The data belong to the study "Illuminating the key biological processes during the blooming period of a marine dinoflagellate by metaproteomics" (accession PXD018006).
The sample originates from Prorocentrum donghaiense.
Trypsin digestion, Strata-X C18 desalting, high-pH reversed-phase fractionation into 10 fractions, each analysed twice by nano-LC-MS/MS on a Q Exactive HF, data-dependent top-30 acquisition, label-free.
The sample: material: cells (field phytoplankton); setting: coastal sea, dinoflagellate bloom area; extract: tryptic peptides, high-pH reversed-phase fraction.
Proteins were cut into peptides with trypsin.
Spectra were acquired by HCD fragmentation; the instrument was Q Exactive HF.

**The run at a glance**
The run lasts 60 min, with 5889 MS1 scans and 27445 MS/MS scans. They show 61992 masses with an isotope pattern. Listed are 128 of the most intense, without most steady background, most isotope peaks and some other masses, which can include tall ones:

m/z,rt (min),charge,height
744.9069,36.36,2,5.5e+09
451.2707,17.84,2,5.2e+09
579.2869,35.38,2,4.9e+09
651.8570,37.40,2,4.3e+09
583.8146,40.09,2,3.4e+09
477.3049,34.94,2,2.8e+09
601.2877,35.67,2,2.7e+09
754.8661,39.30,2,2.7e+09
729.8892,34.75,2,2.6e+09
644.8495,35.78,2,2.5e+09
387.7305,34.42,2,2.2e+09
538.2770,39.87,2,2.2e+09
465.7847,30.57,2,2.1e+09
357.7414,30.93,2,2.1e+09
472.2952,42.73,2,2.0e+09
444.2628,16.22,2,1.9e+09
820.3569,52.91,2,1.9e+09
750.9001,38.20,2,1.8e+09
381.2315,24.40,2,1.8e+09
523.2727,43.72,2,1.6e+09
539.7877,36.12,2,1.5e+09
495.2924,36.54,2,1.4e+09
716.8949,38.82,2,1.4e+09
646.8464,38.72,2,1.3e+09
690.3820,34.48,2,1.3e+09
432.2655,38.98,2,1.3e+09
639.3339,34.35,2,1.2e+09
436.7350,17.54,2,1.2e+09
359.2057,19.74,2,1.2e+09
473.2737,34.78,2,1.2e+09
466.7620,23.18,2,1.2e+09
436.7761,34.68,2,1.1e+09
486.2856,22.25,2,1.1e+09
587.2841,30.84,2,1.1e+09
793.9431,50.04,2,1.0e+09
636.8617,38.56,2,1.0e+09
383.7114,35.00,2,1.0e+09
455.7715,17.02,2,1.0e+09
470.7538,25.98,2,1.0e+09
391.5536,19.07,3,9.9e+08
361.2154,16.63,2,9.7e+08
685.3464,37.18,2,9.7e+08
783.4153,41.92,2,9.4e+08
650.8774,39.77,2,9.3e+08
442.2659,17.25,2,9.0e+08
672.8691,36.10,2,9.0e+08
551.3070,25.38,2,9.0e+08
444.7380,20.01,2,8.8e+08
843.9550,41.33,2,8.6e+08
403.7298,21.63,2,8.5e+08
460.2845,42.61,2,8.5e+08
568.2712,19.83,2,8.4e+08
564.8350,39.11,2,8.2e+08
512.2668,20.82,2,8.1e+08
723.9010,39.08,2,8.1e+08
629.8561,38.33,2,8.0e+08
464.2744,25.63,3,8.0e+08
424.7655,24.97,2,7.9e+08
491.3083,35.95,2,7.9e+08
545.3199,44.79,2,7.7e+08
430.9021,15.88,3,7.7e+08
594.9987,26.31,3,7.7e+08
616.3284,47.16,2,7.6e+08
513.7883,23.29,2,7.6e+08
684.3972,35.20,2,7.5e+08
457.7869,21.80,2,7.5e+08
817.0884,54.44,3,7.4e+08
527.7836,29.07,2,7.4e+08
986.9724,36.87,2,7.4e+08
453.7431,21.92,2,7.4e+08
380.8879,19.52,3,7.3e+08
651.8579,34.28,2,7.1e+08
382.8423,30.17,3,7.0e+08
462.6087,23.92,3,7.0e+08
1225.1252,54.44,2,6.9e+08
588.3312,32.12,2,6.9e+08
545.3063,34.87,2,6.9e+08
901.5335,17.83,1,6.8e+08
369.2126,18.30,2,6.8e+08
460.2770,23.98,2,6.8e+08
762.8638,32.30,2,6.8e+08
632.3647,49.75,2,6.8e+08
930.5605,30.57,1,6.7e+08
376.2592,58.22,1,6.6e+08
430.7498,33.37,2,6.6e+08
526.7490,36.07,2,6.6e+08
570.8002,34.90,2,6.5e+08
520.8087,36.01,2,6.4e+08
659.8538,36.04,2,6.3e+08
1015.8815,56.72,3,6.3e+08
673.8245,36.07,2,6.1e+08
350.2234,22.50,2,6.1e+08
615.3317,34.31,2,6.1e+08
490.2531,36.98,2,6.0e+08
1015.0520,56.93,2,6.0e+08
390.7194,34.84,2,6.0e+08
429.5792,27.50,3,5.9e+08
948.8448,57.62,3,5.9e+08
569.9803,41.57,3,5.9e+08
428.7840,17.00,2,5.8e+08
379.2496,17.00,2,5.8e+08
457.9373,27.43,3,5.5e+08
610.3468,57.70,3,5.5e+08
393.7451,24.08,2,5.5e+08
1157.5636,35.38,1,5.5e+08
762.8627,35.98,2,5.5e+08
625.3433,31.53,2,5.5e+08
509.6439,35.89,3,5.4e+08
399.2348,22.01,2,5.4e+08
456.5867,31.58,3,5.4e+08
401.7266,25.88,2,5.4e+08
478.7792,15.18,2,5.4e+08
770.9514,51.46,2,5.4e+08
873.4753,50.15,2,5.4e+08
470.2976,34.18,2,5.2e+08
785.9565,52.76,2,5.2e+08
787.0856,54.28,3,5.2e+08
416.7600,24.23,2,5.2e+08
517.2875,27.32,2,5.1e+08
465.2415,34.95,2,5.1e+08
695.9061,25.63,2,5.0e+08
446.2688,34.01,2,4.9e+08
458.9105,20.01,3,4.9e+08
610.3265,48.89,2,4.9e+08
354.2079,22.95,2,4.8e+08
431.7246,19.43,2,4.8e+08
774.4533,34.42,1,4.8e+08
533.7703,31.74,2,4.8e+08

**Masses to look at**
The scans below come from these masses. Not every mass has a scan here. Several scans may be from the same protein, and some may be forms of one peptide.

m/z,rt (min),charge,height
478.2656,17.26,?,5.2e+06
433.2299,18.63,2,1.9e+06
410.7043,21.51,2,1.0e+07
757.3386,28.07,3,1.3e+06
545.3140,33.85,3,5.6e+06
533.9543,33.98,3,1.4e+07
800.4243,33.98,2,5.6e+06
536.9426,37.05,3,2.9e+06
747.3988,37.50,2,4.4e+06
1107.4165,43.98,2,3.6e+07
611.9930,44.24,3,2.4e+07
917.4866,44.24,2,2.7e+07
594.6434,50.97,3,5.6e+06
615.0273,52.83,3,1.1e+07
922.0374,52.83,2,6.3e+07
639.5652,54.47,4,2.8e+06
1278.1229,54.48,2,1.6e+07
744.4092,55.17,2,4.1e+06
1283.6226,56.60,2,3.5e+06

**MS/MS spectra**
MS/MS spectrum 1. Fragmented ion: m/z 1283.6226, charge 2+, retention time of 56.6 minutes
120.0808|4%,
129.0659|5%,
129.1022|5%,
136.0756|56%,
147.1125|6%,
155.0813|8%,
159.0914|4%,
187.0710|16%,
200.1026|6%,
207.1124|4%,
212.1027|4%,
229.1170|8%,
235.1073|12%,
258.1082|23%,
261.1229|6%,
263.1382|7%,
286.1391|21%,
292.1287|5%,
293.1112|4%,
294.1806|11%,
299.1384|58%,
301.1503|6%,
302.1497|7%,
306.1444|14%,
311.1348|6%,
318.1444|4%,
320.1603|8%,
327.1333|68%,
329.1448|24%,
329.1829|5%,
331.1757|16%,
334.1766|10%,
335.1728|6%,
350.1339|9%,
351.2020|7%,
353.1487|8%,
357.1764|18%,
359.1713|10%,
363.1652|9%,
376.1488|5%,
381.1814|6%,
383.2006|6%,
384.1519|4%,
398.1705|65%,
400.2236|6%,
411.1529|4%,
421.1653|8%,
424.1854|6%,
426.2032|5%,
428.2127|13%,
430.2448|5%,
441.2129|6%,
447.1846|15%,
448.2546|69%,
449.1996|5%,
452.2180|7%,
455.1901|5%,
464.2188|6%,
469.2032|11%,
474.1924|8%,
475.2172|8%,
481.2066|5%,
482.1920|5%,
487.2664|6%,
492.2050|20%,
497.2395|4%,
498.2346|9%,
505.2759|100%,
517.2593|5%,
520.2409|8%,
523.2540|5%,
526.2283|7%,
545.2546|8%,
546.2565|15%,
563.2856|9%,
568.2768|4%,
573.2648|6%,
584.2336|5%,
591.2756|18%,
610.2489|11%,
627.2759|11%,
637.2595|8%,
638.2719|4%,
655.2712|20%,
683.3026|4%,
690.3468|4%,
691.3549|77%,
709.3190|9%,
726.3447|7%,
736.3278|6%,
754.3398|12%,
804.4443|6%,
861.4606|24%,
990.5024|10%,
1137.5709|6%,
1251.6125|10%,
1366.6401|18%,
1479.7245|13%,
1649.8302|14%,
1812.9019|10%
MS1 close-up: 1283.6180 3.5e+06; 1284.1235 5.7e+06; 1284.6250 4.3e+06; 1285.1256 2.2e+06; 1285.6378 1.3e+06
Marked peaks: nothing assigned
Possible peptides: unknown

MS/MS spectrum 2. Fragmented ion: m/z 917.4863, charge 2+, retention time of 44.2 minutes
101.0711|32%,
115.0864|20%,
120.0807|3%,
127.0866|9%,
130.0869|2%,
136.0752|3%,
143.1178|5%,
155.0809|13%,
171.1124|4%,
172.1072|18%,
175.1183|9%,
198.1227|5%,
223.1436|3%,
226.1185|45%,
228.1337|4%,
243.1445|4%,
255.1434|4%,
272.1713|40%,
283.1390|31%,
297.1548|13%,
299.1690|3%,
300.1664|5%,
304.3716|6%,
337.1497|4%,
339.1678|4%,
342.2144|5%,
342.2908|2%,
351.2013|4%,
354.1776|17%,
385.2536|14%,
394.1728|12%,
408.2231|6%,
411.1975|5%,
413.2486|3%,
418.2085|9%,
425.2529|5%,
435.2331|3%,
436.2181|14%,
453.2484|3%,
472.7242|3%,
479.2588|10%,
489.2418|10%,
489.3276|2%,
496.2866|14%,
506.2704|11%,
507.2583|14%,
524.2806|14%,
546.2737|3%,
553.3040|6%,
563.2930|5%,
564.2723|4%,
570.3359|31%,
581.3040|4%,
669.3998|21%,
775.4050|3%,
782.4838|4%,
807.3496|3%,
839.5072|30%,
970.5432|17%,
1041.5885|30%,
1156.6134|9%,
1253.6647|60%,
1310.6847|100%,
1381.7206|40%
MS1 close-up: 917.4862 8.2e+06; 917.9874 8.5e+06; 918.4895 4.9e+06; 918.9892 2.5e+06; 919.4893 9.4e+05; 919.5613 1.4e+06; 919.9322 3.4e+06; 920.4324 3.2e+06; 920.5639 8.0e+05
Marked peaks: [(175.1183, "y1 +R"), (272.1713, "y2 +P"), (385.2536, "y3 +L"), (570.3359, "y5 +GQ"), (669.3998, "y6 +V"), (782.4838, "y7 +L"), (839.5072, "y8 +G"), (970.5432, "y9 +M"), (1041.5885, "y10 +A"), (1156.6134, "y11 +D"), (1253.6647, "y12 +P"), (1310.6847, "y13 +G"), (1381.7206, "y14 +A"), (171.1124, "b2 +GL"), (228.1337, "b3 +G"), (453.2484, "b5 +PQ"), (524.2806, "b6 +A"), (581.3040, "b7 +G"), (255.1434, "y2-NH3"), (496.2866, "y4-NH3"), (553.3040, "y5-NH3"), (435.2331, "b5-H2O"), (436.2181, "b5-NH3"), (506.2704, "b6-H2O"), (507.2583, "b6-NH3"), (563.2930, "b7-H2O"), (564.2723, "b7-NH3"), (143.1178, "a2"), (425.2529, "a5"), (127.0866, "internal GP-CO"), (155.0809, "internal GP"), (198.1227, "internal PQ-CO"), (226.1185, "internal PQ"), (283.1390, "internal GPQ"), (297.1548, "internal PQA"), (299.1690, "internal GQL"), (354.1776, "internal GPQA"), (101.0711, "Imm-Q")]
Possible peptides:
* GLGPQAGPDAMGLVGQLPR [99%]

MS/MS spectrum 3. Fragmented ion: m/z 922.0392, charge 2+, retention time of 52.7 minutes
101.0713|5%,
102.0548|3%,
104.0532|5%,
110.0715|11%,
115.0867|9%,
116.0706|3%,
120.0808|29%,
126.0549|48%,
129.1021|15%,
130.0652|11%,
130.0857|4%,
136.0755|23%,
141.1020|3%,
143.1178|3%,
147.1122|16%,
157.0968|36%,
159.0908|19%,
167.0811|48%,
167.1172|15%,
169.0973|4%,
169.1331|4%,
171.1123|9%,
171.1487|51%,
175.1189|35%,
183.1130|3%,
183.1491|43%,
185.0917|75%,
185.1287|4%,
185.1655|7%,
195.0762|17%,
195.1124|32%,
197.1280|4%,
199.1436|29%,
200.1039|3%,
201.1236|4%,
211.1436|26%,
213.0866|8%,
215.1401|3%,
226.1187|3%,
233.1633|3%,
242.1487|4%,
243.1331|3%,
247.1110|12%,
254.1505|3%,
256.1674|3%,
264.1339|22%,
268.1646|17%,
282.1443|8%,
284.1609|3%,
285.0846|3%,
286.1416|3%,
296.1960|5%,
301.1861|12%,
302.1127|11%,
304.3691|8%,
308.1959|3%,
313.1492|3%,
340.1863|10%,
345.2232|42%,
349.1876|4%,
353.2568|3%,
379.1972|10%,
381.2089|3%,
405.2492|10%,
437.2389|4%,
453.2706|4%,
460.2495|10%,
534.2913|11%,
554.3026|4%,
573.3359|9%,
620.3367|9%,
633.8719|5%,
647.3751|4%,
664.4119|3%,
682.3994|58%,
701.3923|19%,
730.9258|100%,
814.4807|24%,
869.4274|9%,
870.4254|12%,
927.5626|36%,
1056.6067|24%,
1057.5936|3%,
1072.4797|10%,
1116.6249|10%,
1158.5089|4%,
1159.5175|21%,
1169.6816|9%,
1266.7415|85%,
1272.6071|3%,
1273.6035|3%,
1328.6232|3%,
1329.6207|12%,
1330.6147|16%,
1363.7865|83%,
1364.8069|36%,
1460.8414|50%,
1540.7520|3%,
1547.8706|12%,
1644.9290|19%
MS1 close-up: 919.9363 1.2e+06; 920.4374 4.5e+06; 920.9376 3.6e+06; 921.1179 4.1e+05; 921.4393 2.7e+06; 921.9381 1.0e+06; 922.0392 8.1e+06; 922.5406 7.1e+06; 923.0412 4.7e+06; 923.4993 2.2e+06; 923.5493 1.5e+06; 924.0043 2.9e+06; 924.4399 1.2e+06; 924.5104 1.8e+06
Marked peaks: [(175.1189, "y1 +R"), (345.2232, "y3 +AV"), (460.2495, "y4 +D"), (573.3359, "y5 +I"), (701.3923, "y6 +Q"), (814.4807, "y7 +L"), (927.5626, "y8 +I"), (1056.6067, "y9 +E"), (1169.6816, "y10 +L"), (1266.7415, "y11 +P"), (633.8719, "y11++"), (1363.7865, "y12 +P"), (682.3994, "y12++"), (1460.8414, "y13 +P"), (730.9258, "y13++"), (1547.8706, "y14 +S"), (1644.9290, "y15 +P"), (199.1436, "b2 +VV"), (296.1960, "b3 +P"), (171.1487, "a2"), (143.1178, "internal AV-CO"), (157.0968, "internal PS-CO"), (167.0811, "internal PS-H2O"), (167.1172, "internal PP-CO"), (169.1331, "internal VP-CO"), (171.1123, "internal AV"), (183.1491, "internal PL-CO"), (185.0917, "internal PS"), (195.1124, "internal PP"), (197.1280, "internal VP"), (211.1436, "internal PL"), (215.1401, "internal LE-CO"), (242.1487, "internal LQ"), (243.1331, "internal LE"), (264.1339, "internal PSP-H2O"), (282.1443, "internal PSP"), (284.1609, "internal VPS"), (286.1416, "internal DAV"), (308.1959, "internal PPL"), (340.1863, "internal PLE"), (379.1972, "internal PSPP"), (405.2492, "internal PPPL"), (437.2389, "internal PPLE"), (453.2706, "internal PLEI"), (534.2913, "internal PPPLE"), (647.3751, "internal PPPLEI"), (101.0713, "Imm-Q"), (102.0548, "Imm-E")]
Possible peptides:
* VVPSPPPLEILQIDAVR [99%]

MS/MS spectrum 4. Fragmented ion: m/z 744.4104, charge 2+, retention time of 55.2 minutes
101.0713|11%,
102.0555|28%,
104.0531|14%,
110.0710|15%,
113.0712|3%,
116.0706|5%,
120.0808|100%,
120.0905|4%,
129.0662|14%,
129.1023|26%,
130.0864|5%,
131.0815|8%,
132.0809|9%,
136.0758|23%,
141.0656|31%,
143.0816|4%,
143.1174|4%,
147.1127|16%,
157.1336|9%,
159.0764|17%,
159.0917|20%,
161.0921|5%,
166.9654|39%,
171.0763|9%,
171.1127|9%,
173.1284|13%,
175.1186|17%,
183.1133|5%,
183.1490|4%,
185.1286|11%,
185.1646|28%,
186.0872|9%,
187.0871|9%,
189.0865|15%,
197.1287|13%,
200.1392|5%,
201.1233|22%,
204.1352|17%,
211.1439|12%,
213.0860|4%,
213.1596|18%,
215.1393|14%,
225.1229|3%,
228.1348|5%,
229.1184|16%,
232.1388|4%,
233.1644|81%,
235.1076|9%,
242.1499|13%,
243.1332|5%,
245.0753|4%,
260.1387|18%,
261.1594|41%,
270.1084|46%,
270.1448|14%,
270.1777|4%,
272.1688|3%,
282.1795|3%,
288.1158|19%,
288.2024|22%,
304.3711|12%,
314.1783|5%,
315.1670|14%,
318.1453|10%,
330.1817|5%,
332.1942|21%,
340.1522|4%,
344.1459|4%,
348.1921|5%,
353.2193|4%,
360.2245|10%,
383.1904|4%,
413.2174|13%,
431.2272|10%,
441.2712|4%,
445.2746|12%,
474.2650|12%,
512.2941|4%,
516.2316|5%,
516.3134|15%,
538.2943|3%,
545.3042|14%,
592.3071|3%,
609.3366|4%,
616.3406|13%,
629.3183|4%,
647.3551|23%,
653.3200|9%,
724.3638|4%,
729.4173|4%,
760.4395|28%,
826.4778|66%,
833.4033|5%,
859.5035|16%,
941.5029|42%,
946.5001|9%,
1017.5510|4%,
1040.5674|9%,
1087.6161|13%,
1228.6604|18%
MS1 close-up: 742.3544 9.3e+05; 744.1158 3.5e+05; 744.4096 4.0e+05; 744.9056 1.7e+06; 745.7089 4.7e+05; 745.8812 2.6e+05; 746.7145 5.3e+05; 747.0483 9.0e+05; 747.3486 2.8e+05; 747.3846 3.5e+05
Marked peaks: [(147.1127, "y1 +K"), (204.1352, "y2 +G"), (332.1942, "y3 +Q"), (445.2746, "y4 +L"), (516.3134, "y5 +A"), (647.3551, "y6 +M"), (760.4395, "y7 +L"), (859.5035, "y8 +V"), (1087.6161, "y10 +DL"), (159.0764, "b2 +GT"), (288.1158, "b3 +E"), (516.2316, "b5 +ID"), (629.3183, "b6 +L"), (129.1023, "y1-H2O"), (130.0864, "y1-NH3"), (315.1670, "y3-NH3"), (141.0656, "b2-H2O"), (270.1084, "b3-H2O"), (383.1904, "b4-H2O"), (131.0815, "a2"), (441.2712, "internal IDLV"), (101.0713, "Imm-Q"), (102.0555, "Imm-E"), (104.0531, "Imm-M")]
Possible peptides:
* GTEIDLVLMALQGK [99%]
Likely also present: LFSTVDPLAANAAAK, 2+, precursor 744.91. Ions: b2 261.1594, b3 348.1921, y4 360.2245, y5 474.2650, y6 545.3042, y7 616.3406, y9 826.4778, y10 941.5029, y11 1040.5674, y13 1228.6604

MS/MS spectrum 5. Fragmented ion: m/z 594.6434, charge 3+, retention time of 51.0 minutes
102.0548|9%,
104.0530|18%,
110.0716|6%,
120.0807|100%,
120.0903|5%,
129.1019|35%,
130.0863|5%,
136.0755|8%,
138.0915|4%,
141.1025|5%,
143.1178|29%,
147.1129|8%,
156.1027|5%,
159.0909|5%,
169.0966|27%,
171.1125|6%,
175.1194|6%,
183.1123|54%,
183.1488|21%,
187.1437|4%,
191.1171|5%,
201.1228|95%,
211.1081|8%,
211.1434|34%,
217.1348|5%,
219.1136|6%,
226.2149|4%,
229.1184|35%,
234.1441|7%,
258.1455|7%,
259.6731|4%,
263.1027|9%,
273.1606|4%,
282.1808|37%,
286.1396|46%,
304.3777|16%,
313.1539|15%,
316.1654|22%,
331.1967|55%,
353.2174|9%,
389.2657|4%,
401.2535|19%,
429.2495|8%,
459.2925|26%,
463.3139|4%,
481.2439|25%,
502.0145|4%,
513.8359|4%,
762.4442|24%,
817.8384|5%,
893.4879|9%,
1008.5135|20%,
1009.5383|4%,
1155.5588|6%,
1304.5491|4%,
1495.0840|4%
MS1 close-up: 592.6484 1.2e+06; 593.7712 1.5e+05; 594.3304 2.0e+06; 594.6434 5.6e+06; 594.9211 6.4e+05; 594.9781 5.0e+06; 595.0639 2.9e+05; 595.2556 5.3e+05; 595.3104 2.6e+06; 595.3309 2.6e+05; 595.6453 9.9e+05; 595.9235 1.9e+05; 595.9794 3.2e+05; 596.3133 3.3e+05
Marked peaks: [(147.1129, "y1 +K"), (234.1441, "y2 +S"), (331.1967, "y3 +P"), (459.2925, "y4 +K"), (353.2174, "y6++ +FV"), (762.4442, "y7 +G"), (893.4879, "y8 +M"), (1008.5135, "y9 +D"), (229.1184, "b2 +EV"), (129.1019, "y1-H2O"), (130.0863, "y1-NH3"), (211.1081, "b2-H2O"), (102.0548, "a1"), (201.1228, "a2"), (143.1178, "internal GI-CO"), (171.1125, "internal GI"), (263.1027, "internal FD"), (286.1396, "internal LDG"), (104.0530, "Imm-M"), (120.0807, "Imm-F")]
Possible peptides:
* EVLDGIFDMGFVKPSK [99%]

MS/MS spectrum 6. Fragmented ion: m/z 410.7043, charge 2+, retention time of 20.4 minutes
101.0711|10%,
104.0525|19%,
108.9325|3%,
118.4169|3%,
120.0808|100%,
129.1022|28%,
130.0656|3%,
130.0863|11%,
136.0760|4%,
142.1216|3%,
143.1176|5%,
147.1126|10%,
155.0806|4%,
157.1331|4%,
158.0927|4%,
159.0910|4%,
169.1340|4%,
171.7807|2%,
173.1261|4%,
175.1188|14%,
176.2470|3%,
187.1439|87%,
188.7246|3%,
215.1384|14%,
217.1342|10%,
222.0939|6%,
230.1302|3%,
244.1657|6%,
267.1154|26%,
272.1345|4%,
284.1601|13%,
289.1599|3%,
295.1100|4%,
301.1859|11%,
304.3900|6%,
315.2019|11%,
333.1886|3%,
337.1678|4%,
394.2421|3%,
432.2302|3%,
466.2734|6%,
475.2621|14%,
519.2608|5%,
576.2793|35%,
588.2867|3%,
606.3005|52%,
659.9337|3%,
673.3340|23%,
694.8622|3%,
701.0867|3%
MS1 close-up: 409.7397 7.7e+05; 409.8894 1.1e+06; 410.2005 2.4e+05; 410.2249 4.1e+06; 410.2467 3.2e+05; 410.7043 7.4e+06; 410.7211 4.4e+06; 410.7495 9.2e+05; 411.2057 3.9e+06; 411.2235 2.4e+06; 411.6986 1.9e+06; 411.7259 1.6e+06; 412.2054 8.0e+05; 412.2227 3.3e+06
Marked peaks: [(147.1126, "y1 +K"), (244.1657, "y2 +P"), (301.1859, "y3 +G"), (432.2302, "y4 +M"), (519.2608, "y5 +S"), (576.2793, "y6 +G"), (673.3340, "y7 +P"), (337.1678, "y7++"), (129.1022, "y1-H2O"), (130.0863, "y1-NH3"), (284.1601, "y3-NH3"), (217.1342, "a2"), (155.0806, "internal PG"), (104.0525, "Imm-M"), (120.0808, "Imm-F")]
Possible peptides:
* FPGSMGPK [99%]

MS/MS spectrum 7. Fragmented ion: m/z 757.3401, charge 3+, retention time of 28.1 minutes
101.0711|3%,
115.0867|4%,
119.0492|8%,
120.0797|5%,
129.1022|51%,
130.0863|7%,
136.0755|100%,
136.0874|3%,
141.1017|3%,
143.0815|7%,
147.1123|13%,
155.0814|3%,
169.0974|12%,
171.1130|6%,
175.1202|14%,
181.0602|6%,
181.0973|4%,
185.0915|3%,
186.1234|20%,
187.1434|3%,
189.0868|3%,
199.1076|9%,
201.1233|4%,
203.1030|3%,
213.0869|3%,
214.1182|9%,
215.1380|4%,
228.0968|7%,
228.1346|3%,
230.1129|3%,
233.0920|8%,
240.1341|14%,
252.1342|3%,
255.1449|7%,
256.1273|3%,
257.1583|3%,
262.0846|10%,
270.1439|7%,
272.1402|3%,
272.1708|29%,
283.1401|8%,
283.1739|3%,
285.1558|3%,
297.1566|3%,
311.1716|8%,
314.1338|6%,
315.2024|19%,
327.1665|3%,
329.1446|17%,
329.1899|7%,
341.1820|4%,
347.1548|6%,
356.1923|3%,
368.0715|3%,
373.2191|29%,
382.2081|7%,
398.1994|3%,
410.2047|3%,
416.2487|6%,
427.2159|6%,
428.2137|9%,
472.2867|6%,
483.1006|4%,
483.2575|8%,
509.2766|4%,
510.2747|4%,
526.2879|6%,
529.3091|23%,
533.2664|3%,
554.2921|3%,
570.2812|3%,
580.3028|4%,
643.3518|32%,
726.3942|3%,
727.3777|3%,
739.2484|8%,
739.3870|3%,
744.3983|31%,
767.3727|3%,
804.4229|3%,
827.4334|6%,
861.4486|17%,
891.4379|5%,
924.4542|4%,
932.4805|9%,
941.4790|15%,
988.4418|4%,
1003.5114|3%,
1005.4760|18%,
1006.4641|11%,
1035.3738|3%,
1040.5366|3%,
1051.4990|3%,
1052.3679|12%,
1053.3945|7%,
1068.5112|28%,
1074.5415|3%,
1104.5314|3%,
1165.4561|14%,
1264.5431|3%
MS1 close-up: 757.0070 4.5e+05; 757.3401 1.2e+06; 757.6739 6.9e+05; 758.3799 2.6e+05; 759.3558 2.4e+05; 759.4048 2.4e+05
Marked peaks: nothing assigned
Possible peptides: no reliable match

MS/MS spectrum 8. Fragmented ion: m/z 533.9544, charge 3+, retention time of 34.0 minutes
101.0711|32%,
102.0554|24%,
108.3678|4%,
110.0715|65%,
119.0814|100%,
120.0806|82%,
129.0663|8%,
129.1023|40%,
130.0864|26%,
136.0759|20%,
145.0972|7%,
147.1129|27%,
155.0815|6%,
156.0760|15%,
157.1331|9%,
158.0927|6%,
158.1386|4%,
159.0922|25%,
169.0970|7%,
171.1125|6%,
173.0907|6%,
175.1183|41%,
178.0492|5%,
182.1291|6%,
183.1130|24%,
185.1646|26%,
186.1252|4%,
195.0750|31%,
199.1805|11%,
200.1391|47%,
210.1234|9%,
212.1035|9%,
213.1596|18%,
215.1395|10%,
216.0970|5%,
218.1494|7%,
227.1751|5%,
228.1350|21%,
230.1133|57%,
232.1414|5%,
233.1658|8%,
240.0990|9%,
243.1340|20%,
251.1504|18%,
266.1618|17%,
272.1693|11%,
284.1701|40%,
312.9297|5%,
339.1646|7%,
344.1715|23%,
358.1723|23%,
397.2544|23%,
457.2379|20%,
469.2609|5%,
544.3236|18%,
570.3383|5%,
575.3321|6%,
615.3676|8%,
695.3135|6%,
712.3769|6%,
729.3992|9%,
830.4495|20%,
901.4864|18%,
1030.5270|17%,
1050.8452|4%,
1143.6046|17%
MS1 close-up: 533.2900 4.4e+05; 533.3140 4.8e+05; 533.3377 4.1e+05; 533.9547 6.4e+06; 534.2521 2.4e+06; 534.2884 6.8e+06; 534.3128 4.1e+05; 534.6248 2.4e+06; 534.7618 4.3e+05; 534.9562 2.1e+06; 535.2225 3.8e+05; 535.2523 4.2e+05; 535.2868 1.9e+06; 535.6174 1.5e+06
Marked peaks: [(147.1129, "y1 +K"), (284.1701, "y2 +H"), (397.2544, "y3 +L"), (544.3236, "y4 +F"), (615.3676, "y5 +A"), (729.3992, "y6 +N"), (830.4495, "y7 +T"), (901.4864, "y8 +A"), (1030.5270, "y9 +E"), (1143.6046, "y10 +I"), (230.1133, "b2 +TQ"), (358.1723, "b3 +Q"), (457.2379, "b4 +V"), (129.1023, "y1-H2O"), (130.0864, "y1-NH3"), (266.1618, "y2-H2O"), (712.3769, "y6-NH3"), (212.1035, "b2-H2O"), (101.0711, "Imm-Q"), (102.0554, "Imm-E"), (110.0715, "Imm-H"), (120.0806, "Imm-F")]
Possible peptides:
* TQQVIEATNAFLHK [99%]

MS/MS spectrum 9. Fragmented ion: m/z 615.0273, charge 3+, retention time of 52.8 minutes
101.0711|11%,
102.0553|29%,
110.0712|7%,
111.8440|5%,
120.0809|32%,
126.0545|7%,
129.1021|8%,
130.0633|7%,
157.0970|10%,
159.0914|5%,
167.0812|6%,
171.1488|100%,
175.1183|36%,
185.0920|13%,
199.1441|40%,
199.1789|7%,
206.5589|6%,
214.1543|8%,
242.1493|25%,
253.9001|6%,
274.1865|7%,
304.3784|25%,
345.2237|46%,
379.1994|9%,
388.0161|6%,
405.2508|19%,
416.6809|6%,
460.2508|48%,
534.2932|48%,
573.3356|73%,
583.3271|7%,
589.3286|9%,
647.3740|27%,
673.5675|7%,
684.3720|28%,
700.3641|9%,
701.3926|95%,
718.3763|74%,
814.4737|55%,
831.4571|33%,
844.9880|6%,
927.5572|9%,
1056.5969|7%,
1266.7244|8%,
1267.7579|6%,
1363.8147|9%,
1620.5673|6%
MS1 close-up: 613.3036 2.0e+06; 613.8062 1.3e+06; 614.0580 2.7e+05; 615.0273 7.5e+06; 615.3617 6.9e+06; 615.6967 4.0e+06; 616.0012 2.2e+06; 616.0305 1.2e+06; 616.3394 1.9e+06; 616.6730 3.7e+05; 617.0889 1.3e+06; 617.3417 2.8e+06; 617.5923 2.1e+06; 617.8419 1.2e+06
The same neutral mass as scan 3, in a different charge state and at about the same time. Shared peaks include scan 3's y3, y4, y5, y6, y7, y8, y9 and y11.
Marked peaks: [(175.1183, "y1 +R"), (274.1865, "y2 +V"), (345.2237, "y3 +A"), (460.2508, "y4 +D"), (573.3356, "y5 +I"), (701.3926, "y6 +Q"), (814.4737, "y7 +L"), (927.5572, "y8 +I"), (1056.5969, "y9 +E"), (1266.7244, "y11 +PL"), (199.1441, "b2 +VV"), (684.3720, "y6-NH3"), (171.1488, "a2"), (157.0970, "internal PS-CO"), (167.0812, "internal PS-H2O"), (185.0920, "internal PS"), (214.1543, "internal LQ-CO"), (242.1493, "internal LQ"), (379.1994, "internal PSPP"), (405.2508, "internal PPPL"), (534.2932, "internal PPPLE"), (589.3286, "internal PSPPPL"), (647.3740, "internal PPPLEI"), (101.0711, "Imm-Q"), (102.0553, "Imm-E")]
Possible peptides:
* VVPSPPPLEILQIDAVR [99%]

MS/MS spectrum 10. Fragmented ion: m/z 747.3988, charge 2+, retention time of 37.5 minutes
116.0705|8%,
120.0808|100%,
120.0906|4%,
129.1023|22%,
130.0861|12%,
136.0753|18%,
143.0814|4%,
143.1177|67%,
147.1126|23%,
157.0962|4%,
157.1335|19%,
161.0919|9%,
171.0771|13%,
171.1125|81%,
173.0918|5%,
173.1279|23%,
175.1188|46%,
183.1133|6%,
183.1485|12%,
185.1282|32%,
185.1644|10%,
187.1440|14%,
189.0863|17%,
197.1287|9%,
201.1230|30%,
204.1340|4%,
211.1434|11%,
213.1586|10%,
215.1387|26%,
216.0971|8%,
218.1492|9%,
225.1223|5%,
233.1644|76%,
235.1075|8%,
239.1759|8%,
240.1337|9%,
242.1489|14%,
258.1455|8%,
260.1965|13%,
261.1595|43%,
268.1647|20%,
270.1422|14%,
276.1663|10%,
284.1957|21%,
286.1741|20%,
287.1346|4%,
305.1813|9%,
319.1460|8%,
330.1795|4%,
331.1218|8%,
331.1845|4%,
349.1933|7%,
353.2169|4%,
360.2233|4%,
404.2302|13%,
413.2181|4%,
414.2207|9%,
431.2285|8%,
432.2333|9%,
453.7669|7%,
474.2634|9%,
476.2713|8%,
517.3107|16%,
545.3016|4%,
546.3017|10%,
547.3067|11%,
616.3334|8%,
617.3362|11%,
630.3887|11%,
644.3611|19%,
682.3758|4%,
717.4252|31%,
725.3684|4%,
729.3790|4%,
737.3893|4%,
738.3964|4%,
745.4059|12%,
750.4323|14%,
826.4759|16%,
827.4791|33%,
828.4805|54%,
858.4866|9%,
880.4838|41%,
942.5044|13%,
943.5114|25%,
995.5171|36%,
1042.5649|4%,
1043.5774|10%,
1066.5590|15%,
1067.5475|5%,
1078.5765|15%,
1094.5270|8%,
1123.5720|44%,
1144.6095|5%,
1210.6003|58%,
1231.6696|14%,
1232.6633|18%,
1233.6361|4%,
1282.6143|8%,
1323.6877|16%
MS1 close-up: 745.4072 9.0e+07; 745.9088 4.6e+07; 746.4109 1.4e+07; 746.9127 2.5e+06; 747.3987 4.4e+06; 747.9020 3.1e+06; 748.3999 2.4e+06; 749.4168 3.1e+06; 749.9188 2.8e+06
Marked peaks: [(175.1188, "y1 +R"), (276.1663, "y2 +T"), (404.2302, "y3 +Q"), (517.3107, "y4 +L"), (630.3887, "y5 +L"), (717.4252, "y6 +S"), (880.4838, "y7 +Y"), (995.5171, "y8 +D"), (1066.5590, "y9 +A"), (1123.5720, "y10 +G"), (1210.6003, "y11 +S"), (1323.6877, "y12 +L"), (171.1125, "b2 +AV"), (284.1957, "b3 +L"), (432.2333, "y7-NH3++"), (353.2169, "b4-H2O"), (143.1177, "a2"), (738.3964, "p-H2O++"), (216.0971, "internal SGA"), (240.1337, "internal LSG-H2O"), (258.1455, "internal LSG"), (331.1218, "internal SGAD"), (136.0753, "Imm-Y")]
Possible peptides:
* AVLSGADYSLLQTR [99%]

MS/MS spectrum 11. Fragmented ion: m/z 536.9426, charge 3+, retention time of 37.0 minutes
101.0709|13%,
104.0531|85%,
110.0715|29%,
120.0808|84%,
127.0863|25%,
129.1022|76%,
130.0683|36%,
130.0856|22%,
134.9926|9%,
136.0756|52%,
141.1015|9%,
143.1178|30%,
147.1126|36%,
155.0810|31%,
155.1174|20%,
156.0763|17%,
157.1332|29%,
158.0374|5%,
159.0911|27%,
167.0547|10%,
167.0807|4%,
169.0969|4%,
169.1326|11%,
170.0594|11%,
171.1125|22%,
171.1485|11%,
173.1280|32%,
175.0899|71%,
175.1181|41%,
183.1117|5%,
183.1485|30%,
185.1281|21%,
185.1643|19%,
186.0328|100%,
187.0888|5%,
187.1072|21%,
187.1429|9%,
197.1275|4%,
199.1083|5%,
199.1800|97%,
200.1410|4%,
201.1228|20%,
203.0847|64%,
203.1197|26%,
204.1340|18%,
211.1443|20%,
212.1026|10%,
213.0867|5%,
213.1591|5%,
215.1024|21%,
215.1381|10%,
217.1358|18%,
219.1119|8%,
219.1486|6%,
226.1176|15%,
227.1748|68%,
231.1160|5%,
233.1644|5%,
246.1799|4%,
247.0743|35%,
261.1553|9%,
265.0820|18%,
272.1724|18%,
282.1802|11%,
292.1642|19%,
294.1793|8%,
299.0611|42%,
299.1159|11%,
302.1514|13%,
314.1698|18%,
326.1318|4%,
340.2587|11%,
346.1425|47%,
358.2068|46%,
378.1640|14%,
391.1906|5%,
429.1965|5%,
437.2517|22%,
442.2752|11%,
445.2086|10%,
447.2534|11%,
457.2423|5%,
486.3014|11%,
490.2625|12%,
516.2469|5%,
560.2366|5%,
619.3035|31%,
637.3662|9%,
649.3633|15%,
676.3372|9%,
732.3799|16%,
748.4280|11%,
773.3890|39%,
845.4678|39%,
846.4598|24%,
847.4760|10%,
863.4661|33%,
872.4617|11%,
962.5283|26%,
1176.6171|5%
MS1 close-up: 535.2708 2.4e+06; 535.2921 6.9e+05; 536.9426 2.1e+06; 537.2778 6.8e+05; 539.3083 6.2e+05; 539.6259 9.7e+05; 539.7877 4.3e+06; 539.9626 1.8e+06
Marked peaks: [(147.1126, "y1 +K"), (261.1553, "y2 +N"), (358.2068, "y3 +P"), (486.3014, "y4 +K"), (649.3633, "y5 +Y"), (748.4280, "y6 +V"), (863.4661, "y7 +D"), (962.5283, "y8 +V"), (1176.6171, "y10 +DV"), (203.0847, "b2 +MA"), (302.1514, "b3 +V"), (129.1022, "y1-H2O"), (130.0856, "y1-NH3"), (175.0899, "a2"), (314.1698, "internal DVV"), (346.1425, "internal VMD"), (378.1640, "internal DVY"), (429.1965, "internal DVVD"), (445.2086, "internal VMDV"), (104.0531, "Imm-M"), (136.0756, "Imm-Y")]
Possible peptides:
* MAVMDVVDVYKPNK [99%]

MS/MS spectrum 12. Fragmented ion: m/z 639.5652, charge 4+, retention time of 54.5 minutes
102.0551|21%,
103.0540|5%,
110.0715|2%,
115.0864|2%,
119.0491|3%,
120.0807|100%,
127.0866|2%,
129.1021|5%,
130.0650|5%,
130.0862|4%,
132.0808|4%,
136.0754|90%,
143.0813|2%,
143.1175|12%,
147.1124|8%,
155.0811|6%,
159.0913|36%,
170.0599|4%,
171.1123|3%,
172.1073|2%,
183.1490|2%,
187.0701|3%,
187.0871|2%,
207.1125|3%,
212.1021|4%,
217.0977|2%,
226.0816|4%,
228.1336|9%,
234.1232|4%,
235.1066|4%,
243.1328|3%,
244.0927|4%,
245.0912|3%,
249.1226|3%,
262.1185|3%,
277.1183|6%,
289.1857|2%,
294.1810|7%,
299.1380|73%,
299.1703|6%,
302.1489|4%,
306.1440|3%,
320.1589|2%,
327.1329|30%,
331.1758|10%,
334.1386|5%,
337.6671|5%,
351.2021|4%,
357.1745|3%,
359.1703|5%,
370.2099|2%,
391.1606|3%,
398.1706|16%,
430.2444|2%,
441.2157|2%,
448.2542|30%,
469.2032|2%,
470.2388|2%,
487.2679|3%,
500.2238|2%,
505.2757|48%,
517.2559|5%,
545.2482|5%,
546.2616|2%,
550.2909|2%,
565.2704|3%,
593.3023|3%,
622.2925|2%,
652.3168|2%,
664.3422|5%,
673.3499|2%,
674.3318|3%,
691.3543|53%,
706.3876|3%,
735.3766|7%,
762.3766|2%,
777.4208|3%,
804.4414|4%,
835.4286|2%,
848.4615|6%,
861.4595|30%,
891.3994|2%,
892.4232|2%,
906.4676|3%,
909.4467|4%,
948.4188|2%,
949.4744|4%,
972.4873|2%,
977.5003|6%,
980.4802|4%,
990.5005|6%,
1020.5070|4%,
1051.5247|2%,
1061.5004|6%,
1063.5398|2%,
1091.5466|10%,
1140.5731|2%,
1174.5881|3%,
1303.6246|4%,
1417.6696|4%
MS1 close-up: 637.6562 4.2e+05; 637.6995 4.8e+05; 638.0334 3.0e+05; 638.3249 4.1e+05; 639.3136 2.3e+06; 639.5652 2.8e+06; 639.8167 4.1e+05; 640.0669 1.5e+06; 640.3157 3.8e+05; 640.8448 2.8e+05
Marked peaks: [(147.1124, "y1 +K"), (294.1810, "y2 +F"), (351.2021, "y3 +G"), (448.2542, "y4 +P"), (505.2757, "y5 +G"), (691.3543, "y6 +W"), (804.4414, "y7 +I"), (861.4595, "y8 +G"), (990.5005, "y9 +E"), (327.1329, "b2 +YY"), (398.1706, "b3 +A"), (469.2032, "b4 +A"), (891.3994, "b8"), (948.4188, "b9 +G"), (1061.5004, "b10 +L"), (1174.5881, "b11 +I"), (1303.6246, "b12 +E"), (652.3168, "b12++"), (129.1021, "y1-H2O"), (130.0862, "y1-NH3"), (430.2444, "y4-H2O"), (674.3318, "y6-NH3"), (337.6671, "y6-NH3++"), (972.4873, "y9-H2O"), (299.1380, "a2"), (441.2157, "a4"), (115.0864, "internal AA-CO"), (127.0866, "internal GP-CO"), (143.0813, "internal AA"), (143.1175, "internal GL-CO"), (155.0811, "internal GP"), (171.1123, "internal GL"), (187.0701, "internal GE"), (207.1125, "internal YA-CO"), (212.1021, "internal GPG"), (235.1066, "internal YA"), (243.1328, "internal IE"), (249.1226, "internal FE-CO"), (277.1183, "internal FE"), (302.1489, "internal PGF"), (306.1440, "internal YAA"), (334.1386, "internal FEG"), (357.1745, "internal AGEV"), (359.1703, "internal GPGF"), (102.0551, "Imm-E"), (110.0715, "Imm-H"), (120.0807, "Imm-F"), (136.0754, "Imm-Y"), (159.0913, "Imm-W")]
Possible peptides:
* YYAAGEVHGLIEDFEGIWGPGFK [90%]

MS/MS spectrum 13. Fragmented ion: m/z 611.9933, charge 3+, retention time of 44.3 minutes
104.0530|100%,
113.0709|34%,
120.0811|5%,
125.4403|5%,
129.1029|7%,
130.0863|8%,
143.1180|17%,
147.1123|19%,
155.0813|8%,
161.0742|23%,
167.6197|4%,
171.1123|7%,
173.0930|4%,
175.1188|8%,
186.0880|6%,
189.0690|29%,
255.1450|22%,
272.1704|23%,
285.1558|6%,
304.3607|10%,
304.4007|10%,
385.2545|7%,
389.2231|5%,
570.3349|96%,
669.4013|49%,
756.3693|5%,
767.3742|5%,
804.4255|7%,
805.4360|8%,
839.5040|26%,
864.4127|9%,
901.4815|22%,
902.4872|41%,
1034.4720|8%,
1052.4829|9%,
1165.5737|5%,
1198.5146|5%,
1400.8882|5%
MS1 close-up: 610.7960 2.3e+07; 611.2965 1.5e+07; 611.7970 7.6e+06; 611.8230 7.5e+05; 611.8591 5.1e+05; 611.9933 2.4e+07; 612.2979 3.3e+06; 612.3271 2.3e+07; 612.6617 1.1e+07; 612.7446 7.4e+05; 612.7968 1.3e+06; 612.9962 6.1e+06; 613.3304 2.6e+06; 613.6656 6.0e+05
The same neutral mass as scan 2, in a different charge state and at about the same time. The peaks in common include scan 2's b2, y1, y2, y3, y5, y6 and y8.
Marked peaks: [(175.1188, "y1 +R"), (272.1704, "y2 +P"), (385.2545, "y3 +L"), (570.3349, "y5 +GQ"), (669.4013, "y6 +V"), (839.5040, "y8 +GL"), (171.1123, "b2 +GL"), (864.4127, "b10"), (1052.4829, "b12 +MG"), (1165.5737, "b13 +L"), (255.1450, "y2-NH3"), (1034.4720, "b12-H2O"), (143.1180, "a2"), (155.0813, "internal GP"), (161.0742, "internal MG-CO"), (186.0880, "internal GQ"), (189.0690, "internal MG"), (285.1558, "internal VGQ"), (104.0530, "Imm-M")]
Possible peptides:
* GLGPQAGPDAMGLVGQLPR [99%]

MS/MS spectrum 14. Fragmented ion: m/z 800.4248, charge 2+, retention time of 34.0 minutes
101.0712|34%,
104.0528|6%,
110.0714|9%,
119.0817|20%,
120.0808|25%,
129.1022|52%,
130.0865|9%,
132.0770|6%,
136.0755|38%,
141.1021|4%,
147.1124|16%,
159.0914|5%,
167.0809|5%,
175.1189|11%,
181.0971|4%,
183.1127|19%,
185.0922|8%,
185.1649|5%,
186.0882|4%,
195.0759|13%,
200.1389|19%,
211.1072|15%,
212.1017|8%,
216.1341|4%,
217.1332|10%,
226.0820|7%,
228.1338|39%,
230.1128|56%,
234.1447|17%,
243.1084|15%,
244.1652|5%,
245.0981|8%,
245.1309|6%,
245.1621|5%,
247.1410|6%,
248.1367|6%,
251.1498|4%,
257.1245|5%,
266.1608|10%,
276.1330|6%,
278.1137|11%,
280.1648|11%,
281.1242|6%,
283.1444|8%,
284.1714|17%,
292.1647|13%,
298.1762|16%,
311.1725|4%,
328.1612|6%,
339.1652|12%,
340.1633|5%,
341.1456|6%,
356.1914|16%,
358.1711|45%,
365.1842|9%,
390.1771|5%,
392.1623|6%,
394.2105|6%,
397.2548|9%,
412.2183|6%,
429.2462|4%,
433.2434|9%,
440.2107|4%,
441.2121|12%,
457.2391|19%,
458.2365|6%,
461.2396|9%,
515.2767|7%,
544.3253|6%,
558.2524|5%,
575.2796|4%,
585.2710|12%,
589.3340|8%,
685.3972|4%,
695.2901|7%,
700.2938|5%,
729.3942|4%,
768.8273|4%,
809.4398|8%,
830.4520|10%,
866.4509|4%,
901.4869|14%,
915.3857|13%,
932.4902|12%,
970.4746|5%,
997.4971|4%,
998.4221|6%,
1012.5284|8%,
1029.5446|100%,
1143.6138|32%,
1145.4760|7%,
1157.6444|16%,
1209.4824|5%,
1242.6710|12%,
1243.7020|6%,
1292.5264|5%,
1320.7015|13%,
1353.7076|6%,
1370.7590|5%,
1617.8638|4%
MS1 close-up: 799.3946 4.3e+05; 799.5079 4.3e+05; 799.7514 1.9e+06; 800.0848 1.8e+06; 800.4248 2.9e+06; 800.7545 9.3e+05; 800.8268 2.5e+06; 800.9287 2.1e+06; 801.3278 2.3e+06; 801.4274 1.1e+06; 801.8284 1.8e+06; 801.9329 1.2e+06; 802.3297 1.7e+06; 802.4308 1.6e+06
Same neutral mass as scan 8, at another charge and at about the same time. Shared peaks include that scan's b4, y1, y2, y3, y4, y7, y8 and y10.
Marked peaks: [(147.1124, "y1 +K"), (284.1714, "y2 +H"), (397.2548, "y3 +L"), (544.3253, "y4 +F"), (830.4520, "y7 +TNA"), (901.4869, "y8 +A"), (1143.6138, "y10 +IE"), (1242.6710, "y11 +V"), (230.1128, "b2 +TQ"), (358.1711, "b3 +Q"), (457.2391, "b4 +V"), (129.1022, "y1-H2O"), (130.0865, "y1-NH3"), (266.1608, "y2-H2O"), (1353.7076, "y12-NH3"), (212.1017, "b2-H2O"), (340.1633, "b3-H2O"), (341.1456, "b3-NH3"), (440.2107, "b4-NH3"), (429.2462, "a4"), (356.1914, "internal QQV"), (101.0712, "Imm-Q"), (110.0714, "Imm-H"), (120.0808, "Imm-F")]
Possible peptides:
* TQQVIEATNAFLHK [99%]

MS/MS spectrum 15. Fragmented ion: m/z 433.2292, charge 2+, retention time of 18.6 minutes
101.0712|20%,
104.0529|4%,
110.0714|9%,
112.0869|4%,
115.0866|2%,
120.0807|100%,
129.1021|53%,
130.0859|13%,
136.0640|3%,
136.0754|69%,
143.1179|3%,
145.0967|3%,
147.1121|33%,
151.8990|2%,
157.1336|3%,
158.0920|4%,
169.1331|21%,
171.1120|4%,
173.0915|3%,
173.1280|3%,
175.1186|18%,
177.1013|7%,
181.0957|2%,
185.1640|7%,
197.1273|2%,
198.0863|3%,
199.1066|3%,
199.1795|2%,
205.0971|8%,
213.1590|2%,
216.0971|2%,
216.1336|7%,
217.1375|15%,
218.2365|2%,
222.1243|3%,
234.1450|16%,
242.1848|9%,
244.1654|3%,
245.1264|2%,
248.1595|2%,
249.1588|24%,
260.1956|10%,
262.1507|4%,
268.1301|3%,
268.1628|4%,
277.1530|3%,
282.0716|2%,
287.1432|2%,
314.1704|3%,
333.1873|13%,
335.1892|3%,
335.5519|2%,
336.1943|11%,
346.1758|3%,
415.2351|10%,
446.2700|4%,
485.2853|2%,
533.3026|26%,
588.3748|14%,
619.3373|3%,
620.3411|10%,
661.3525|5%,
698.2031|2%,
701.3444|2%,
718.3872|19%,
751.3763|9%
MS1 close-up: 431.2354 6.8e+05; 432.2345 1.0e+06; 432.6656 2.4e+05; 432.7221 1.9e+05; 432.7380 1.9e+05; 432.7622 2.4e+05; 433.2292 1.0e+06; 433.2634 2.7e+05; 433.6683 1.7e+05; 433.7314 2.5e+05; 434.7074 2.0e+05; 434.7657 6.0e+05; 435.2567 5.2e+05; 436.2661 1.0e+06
Marked peaks: [(175.1186, "y1 +R"), (262.1507, "y2 +S"), (333.1873, "y3 +A"), (446.2700, "y4 +L"), (533.3026, "y5 +S"), (718.3872, "y7 +GQ"), (205.0971, "b2 +FG"), (158.0920, "y1-NH3"), (245.1264, "y2-NH3"), (177.1013, "a2"), (101.0712, "Imm-Q"), (112.0869, "Imm-R-NH3"), (120.0807, "Imm-F")]
Possible peptides:
* FGQSLASR [99%]

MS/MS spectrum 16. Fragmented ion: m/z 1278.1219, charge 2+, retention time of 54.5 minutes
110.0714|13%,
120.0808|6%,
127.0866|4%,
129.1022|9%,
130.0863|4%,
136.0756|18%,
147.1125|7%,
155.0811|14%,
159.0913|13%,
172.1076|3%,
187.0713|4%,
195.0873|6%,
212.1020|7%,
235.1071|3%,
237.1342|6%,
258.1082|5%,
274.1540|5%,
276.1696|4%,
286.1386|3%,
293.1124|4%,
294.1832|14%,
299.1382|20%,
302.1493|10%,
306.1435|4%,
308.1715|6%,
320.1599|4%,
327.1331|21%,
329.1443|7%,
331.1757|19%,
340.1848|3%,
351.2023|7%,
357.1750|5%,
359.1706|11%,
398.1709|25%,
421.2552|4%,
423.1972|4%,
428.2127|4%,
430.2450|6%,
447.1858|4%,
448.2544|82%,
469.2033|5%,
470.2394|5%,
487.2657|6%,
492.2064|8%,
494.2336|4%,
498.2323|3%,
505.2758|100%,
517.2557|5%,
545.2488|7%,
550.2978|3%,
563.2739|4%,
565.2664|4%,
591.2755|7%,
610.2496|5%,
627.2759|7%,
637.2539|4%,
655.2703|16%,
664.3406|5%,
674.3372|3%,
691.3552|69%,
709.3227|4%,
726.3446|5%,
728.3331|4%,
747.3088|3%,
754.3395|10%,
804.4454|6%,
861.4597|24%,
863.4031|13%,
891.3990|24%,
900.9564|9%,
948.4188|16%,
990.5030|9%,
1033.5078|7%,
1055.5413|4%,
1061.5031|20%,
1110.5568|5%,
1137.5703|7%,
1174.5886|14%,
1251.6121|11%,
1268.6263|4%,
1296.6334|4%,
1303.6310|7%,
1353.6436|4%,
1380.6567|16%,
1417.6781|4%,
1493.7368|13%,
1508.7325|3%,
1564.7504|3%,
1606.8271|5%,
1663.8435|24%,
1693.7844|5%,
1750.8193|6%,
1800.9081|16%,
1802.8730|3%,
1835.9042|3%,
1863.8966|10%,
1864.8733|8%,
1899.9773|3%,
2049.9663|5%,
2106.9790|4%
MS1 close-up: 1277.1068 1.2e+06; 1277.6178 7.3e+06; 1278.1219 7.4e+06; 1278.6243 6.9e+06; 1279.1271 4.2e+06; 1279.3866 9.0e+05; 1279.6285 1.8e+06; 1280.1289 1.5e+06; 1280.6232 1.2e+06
Same neutral mass as scan 12, in a different charge state and at about the same time. Recurring here: that scan's y2, y3, y4, y5, y6, y7, y8 and y9.
Marked peaks: [(147.1125, "y1 +K"), (294.1832, "y2 +F"), (351.2023, "y3 +G"), (448.2544, "y4 +P"), (505.2758, "y5 +G"), (691.3552, "y6 +W"), (804.4454, "y7 +I"), (861.4597, "y8 +G"), (990.5030, "y9 +E"), (1137.5703, "y10 +F"), (327.1331, "b2 +YY"), (398.1709, "b3 +A"), (469.2033, "b4 +A"), (655.2703, "b6 +GE"), (754.3395, "b7 +V"), (891.3990, "b8 +H"), (948.4188, "b9 +G"), (1061.5031, "b10 +L"), (1174.5886, "b11 +I"), (1303.6310, "b12 +E"), (1864.8733, "b17"), (129.1022, "y1-H2O"), (130.0863, "y1-NH3"), (276.1696, "y2-H2O"), (430.2450, "y4-H2O"), (299.1382, "a2"), (627.2759, "a6"), (726.3446, "a7"), (863.4031, "a8"), (1033.5078, "a10"), (127.0866, "internal GP-CO"), (155.0811, "internal GP"), (187.0713, "internal GE"), (195.0873, "internal HG"), (212.1020, "internal GPG"), (235.1071, "internal YA"), (237.1342, "internal VH"), (258.1082, "internal AGE"), (286.1386, "internal GEV"), (302.1493, "internal PGF"), (306.1435, "internal YAA"), (308.1715, "internal HGL"), (329.1443, "internal AAGE"), (357.1750, "internal AGEV"), (359.1706, "internal GPGF"), (421.2552, "internal HGLI"), (423.1972, "internal GEVH"), (110.0714, "Imm-H"), (120.0808, "Imm-F"), (136.0756, "Imm-Y"), (159.0913, "Imm-W")]
Possible peptides:
* YYAAGEVHGLIEDFEGIWGPGFK [99%]

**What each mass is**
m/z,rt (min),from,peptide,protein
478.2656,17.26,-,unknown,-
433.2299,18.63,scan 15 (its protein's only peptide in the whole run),FGQSLASR,ABC1 atypical kinase-like domain-containing protein (A0ABN9XJJ1) (rests on one peptide)
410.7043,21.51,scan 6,FPGSMGPK,Aspartate/glutamate/uridylate kinase domain-containing protein (A0ABN9PAV3)
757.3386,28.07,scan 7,unknown,-
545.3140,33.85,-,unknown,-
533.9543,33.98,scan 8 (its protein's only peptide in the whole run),TQQVIEATNAFLHK,Thiamine pyrophosphate enzyme TPP-binding domain-containing protein (A0ABN9Q845) (rests on one peptide)
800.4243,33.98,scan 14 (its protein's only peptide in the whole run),TQQVIEATNAFLHK,Thiamine pyrophosphate enzyme TPP-binding domain-containing protein (A0ABN9Q845) (rests on one peptide)
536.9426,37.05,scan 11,MAVMDVVDVYKPNK,sulfate adenylyltransferase (A0ABN9Y181)
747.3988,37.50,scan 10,AVLSGADYSLLQTR,Uncharacterized protein (A0ABN9XJJ5)
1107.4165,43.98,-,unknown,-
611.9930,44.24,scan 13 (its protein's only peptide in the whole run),GLGPQAGPDAMGLVGQLPR,CID domain-containing protein (A0ABN9PRU0) (rests on one peptide)
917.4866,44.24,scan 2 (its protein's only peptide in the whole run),GLGPQAGPDAMGLVGQLPR,CID domain-containing protein (A0ABN9PRU0) (rests on one peptide)
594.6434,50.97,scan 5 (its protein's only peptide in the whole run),EVLDGIFDMGFVKPSK,RNA helicase (A0ABN9WPY2) (rests on one peptide)
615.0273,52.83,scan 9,VVPSPPPLEILQIDAVR,Aspartate/glutamate/uridylate kinase domain-containing protein (A0ABN9PAV3)
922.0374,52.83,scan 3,VVPSPPPLEILQIDAVR,Aspartate/glutamate/uridylate kinase domain-containing protein (A0ABN9PAV3)
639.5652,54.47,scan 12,YYAAGEVHGLIEDFEGIWGPGFK,sulfate adenylyltransferase (A0ABN9Y181)
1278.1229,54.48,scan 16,YYAAGEVHGLIEDFEGIWGPGFK,sulfate adenylyltransferase (A0ABN9Y181)
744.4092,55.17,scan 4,GTEIDLVLMALQGK,Uncharacterized protein (A0ABN9XJJ5)
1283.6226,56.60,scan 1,unknown,-

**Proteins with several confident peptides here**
- Scans 3, 6 and 9: 2 peptides of Aspartate/glutamate/uridylate kinase domain-containing protein (PCOR1329_LOCUS1348, A0ABN9PAV3, Prorocentrum cordatum). These scans cover residues 192-208 and 309-316 of its 386 residues.
- Scans 4 and 10: 2 peptides of Uncharacterized protein (PCOR1329_LOCUS77233, A0ABN9XJJ5, Prorocentrum cordatum). These scans cover residues 23-36 and 325-338 of its 345 residues.
- Scans 11, 12 and 16: 2 peptides of sulfate adenylyltransferase (PCOR1329_LOCUS81251, A0ABN9Y181, Prorocentrum cordatum). These scans cover residues 167-180 and 208-230 of its 457 residues.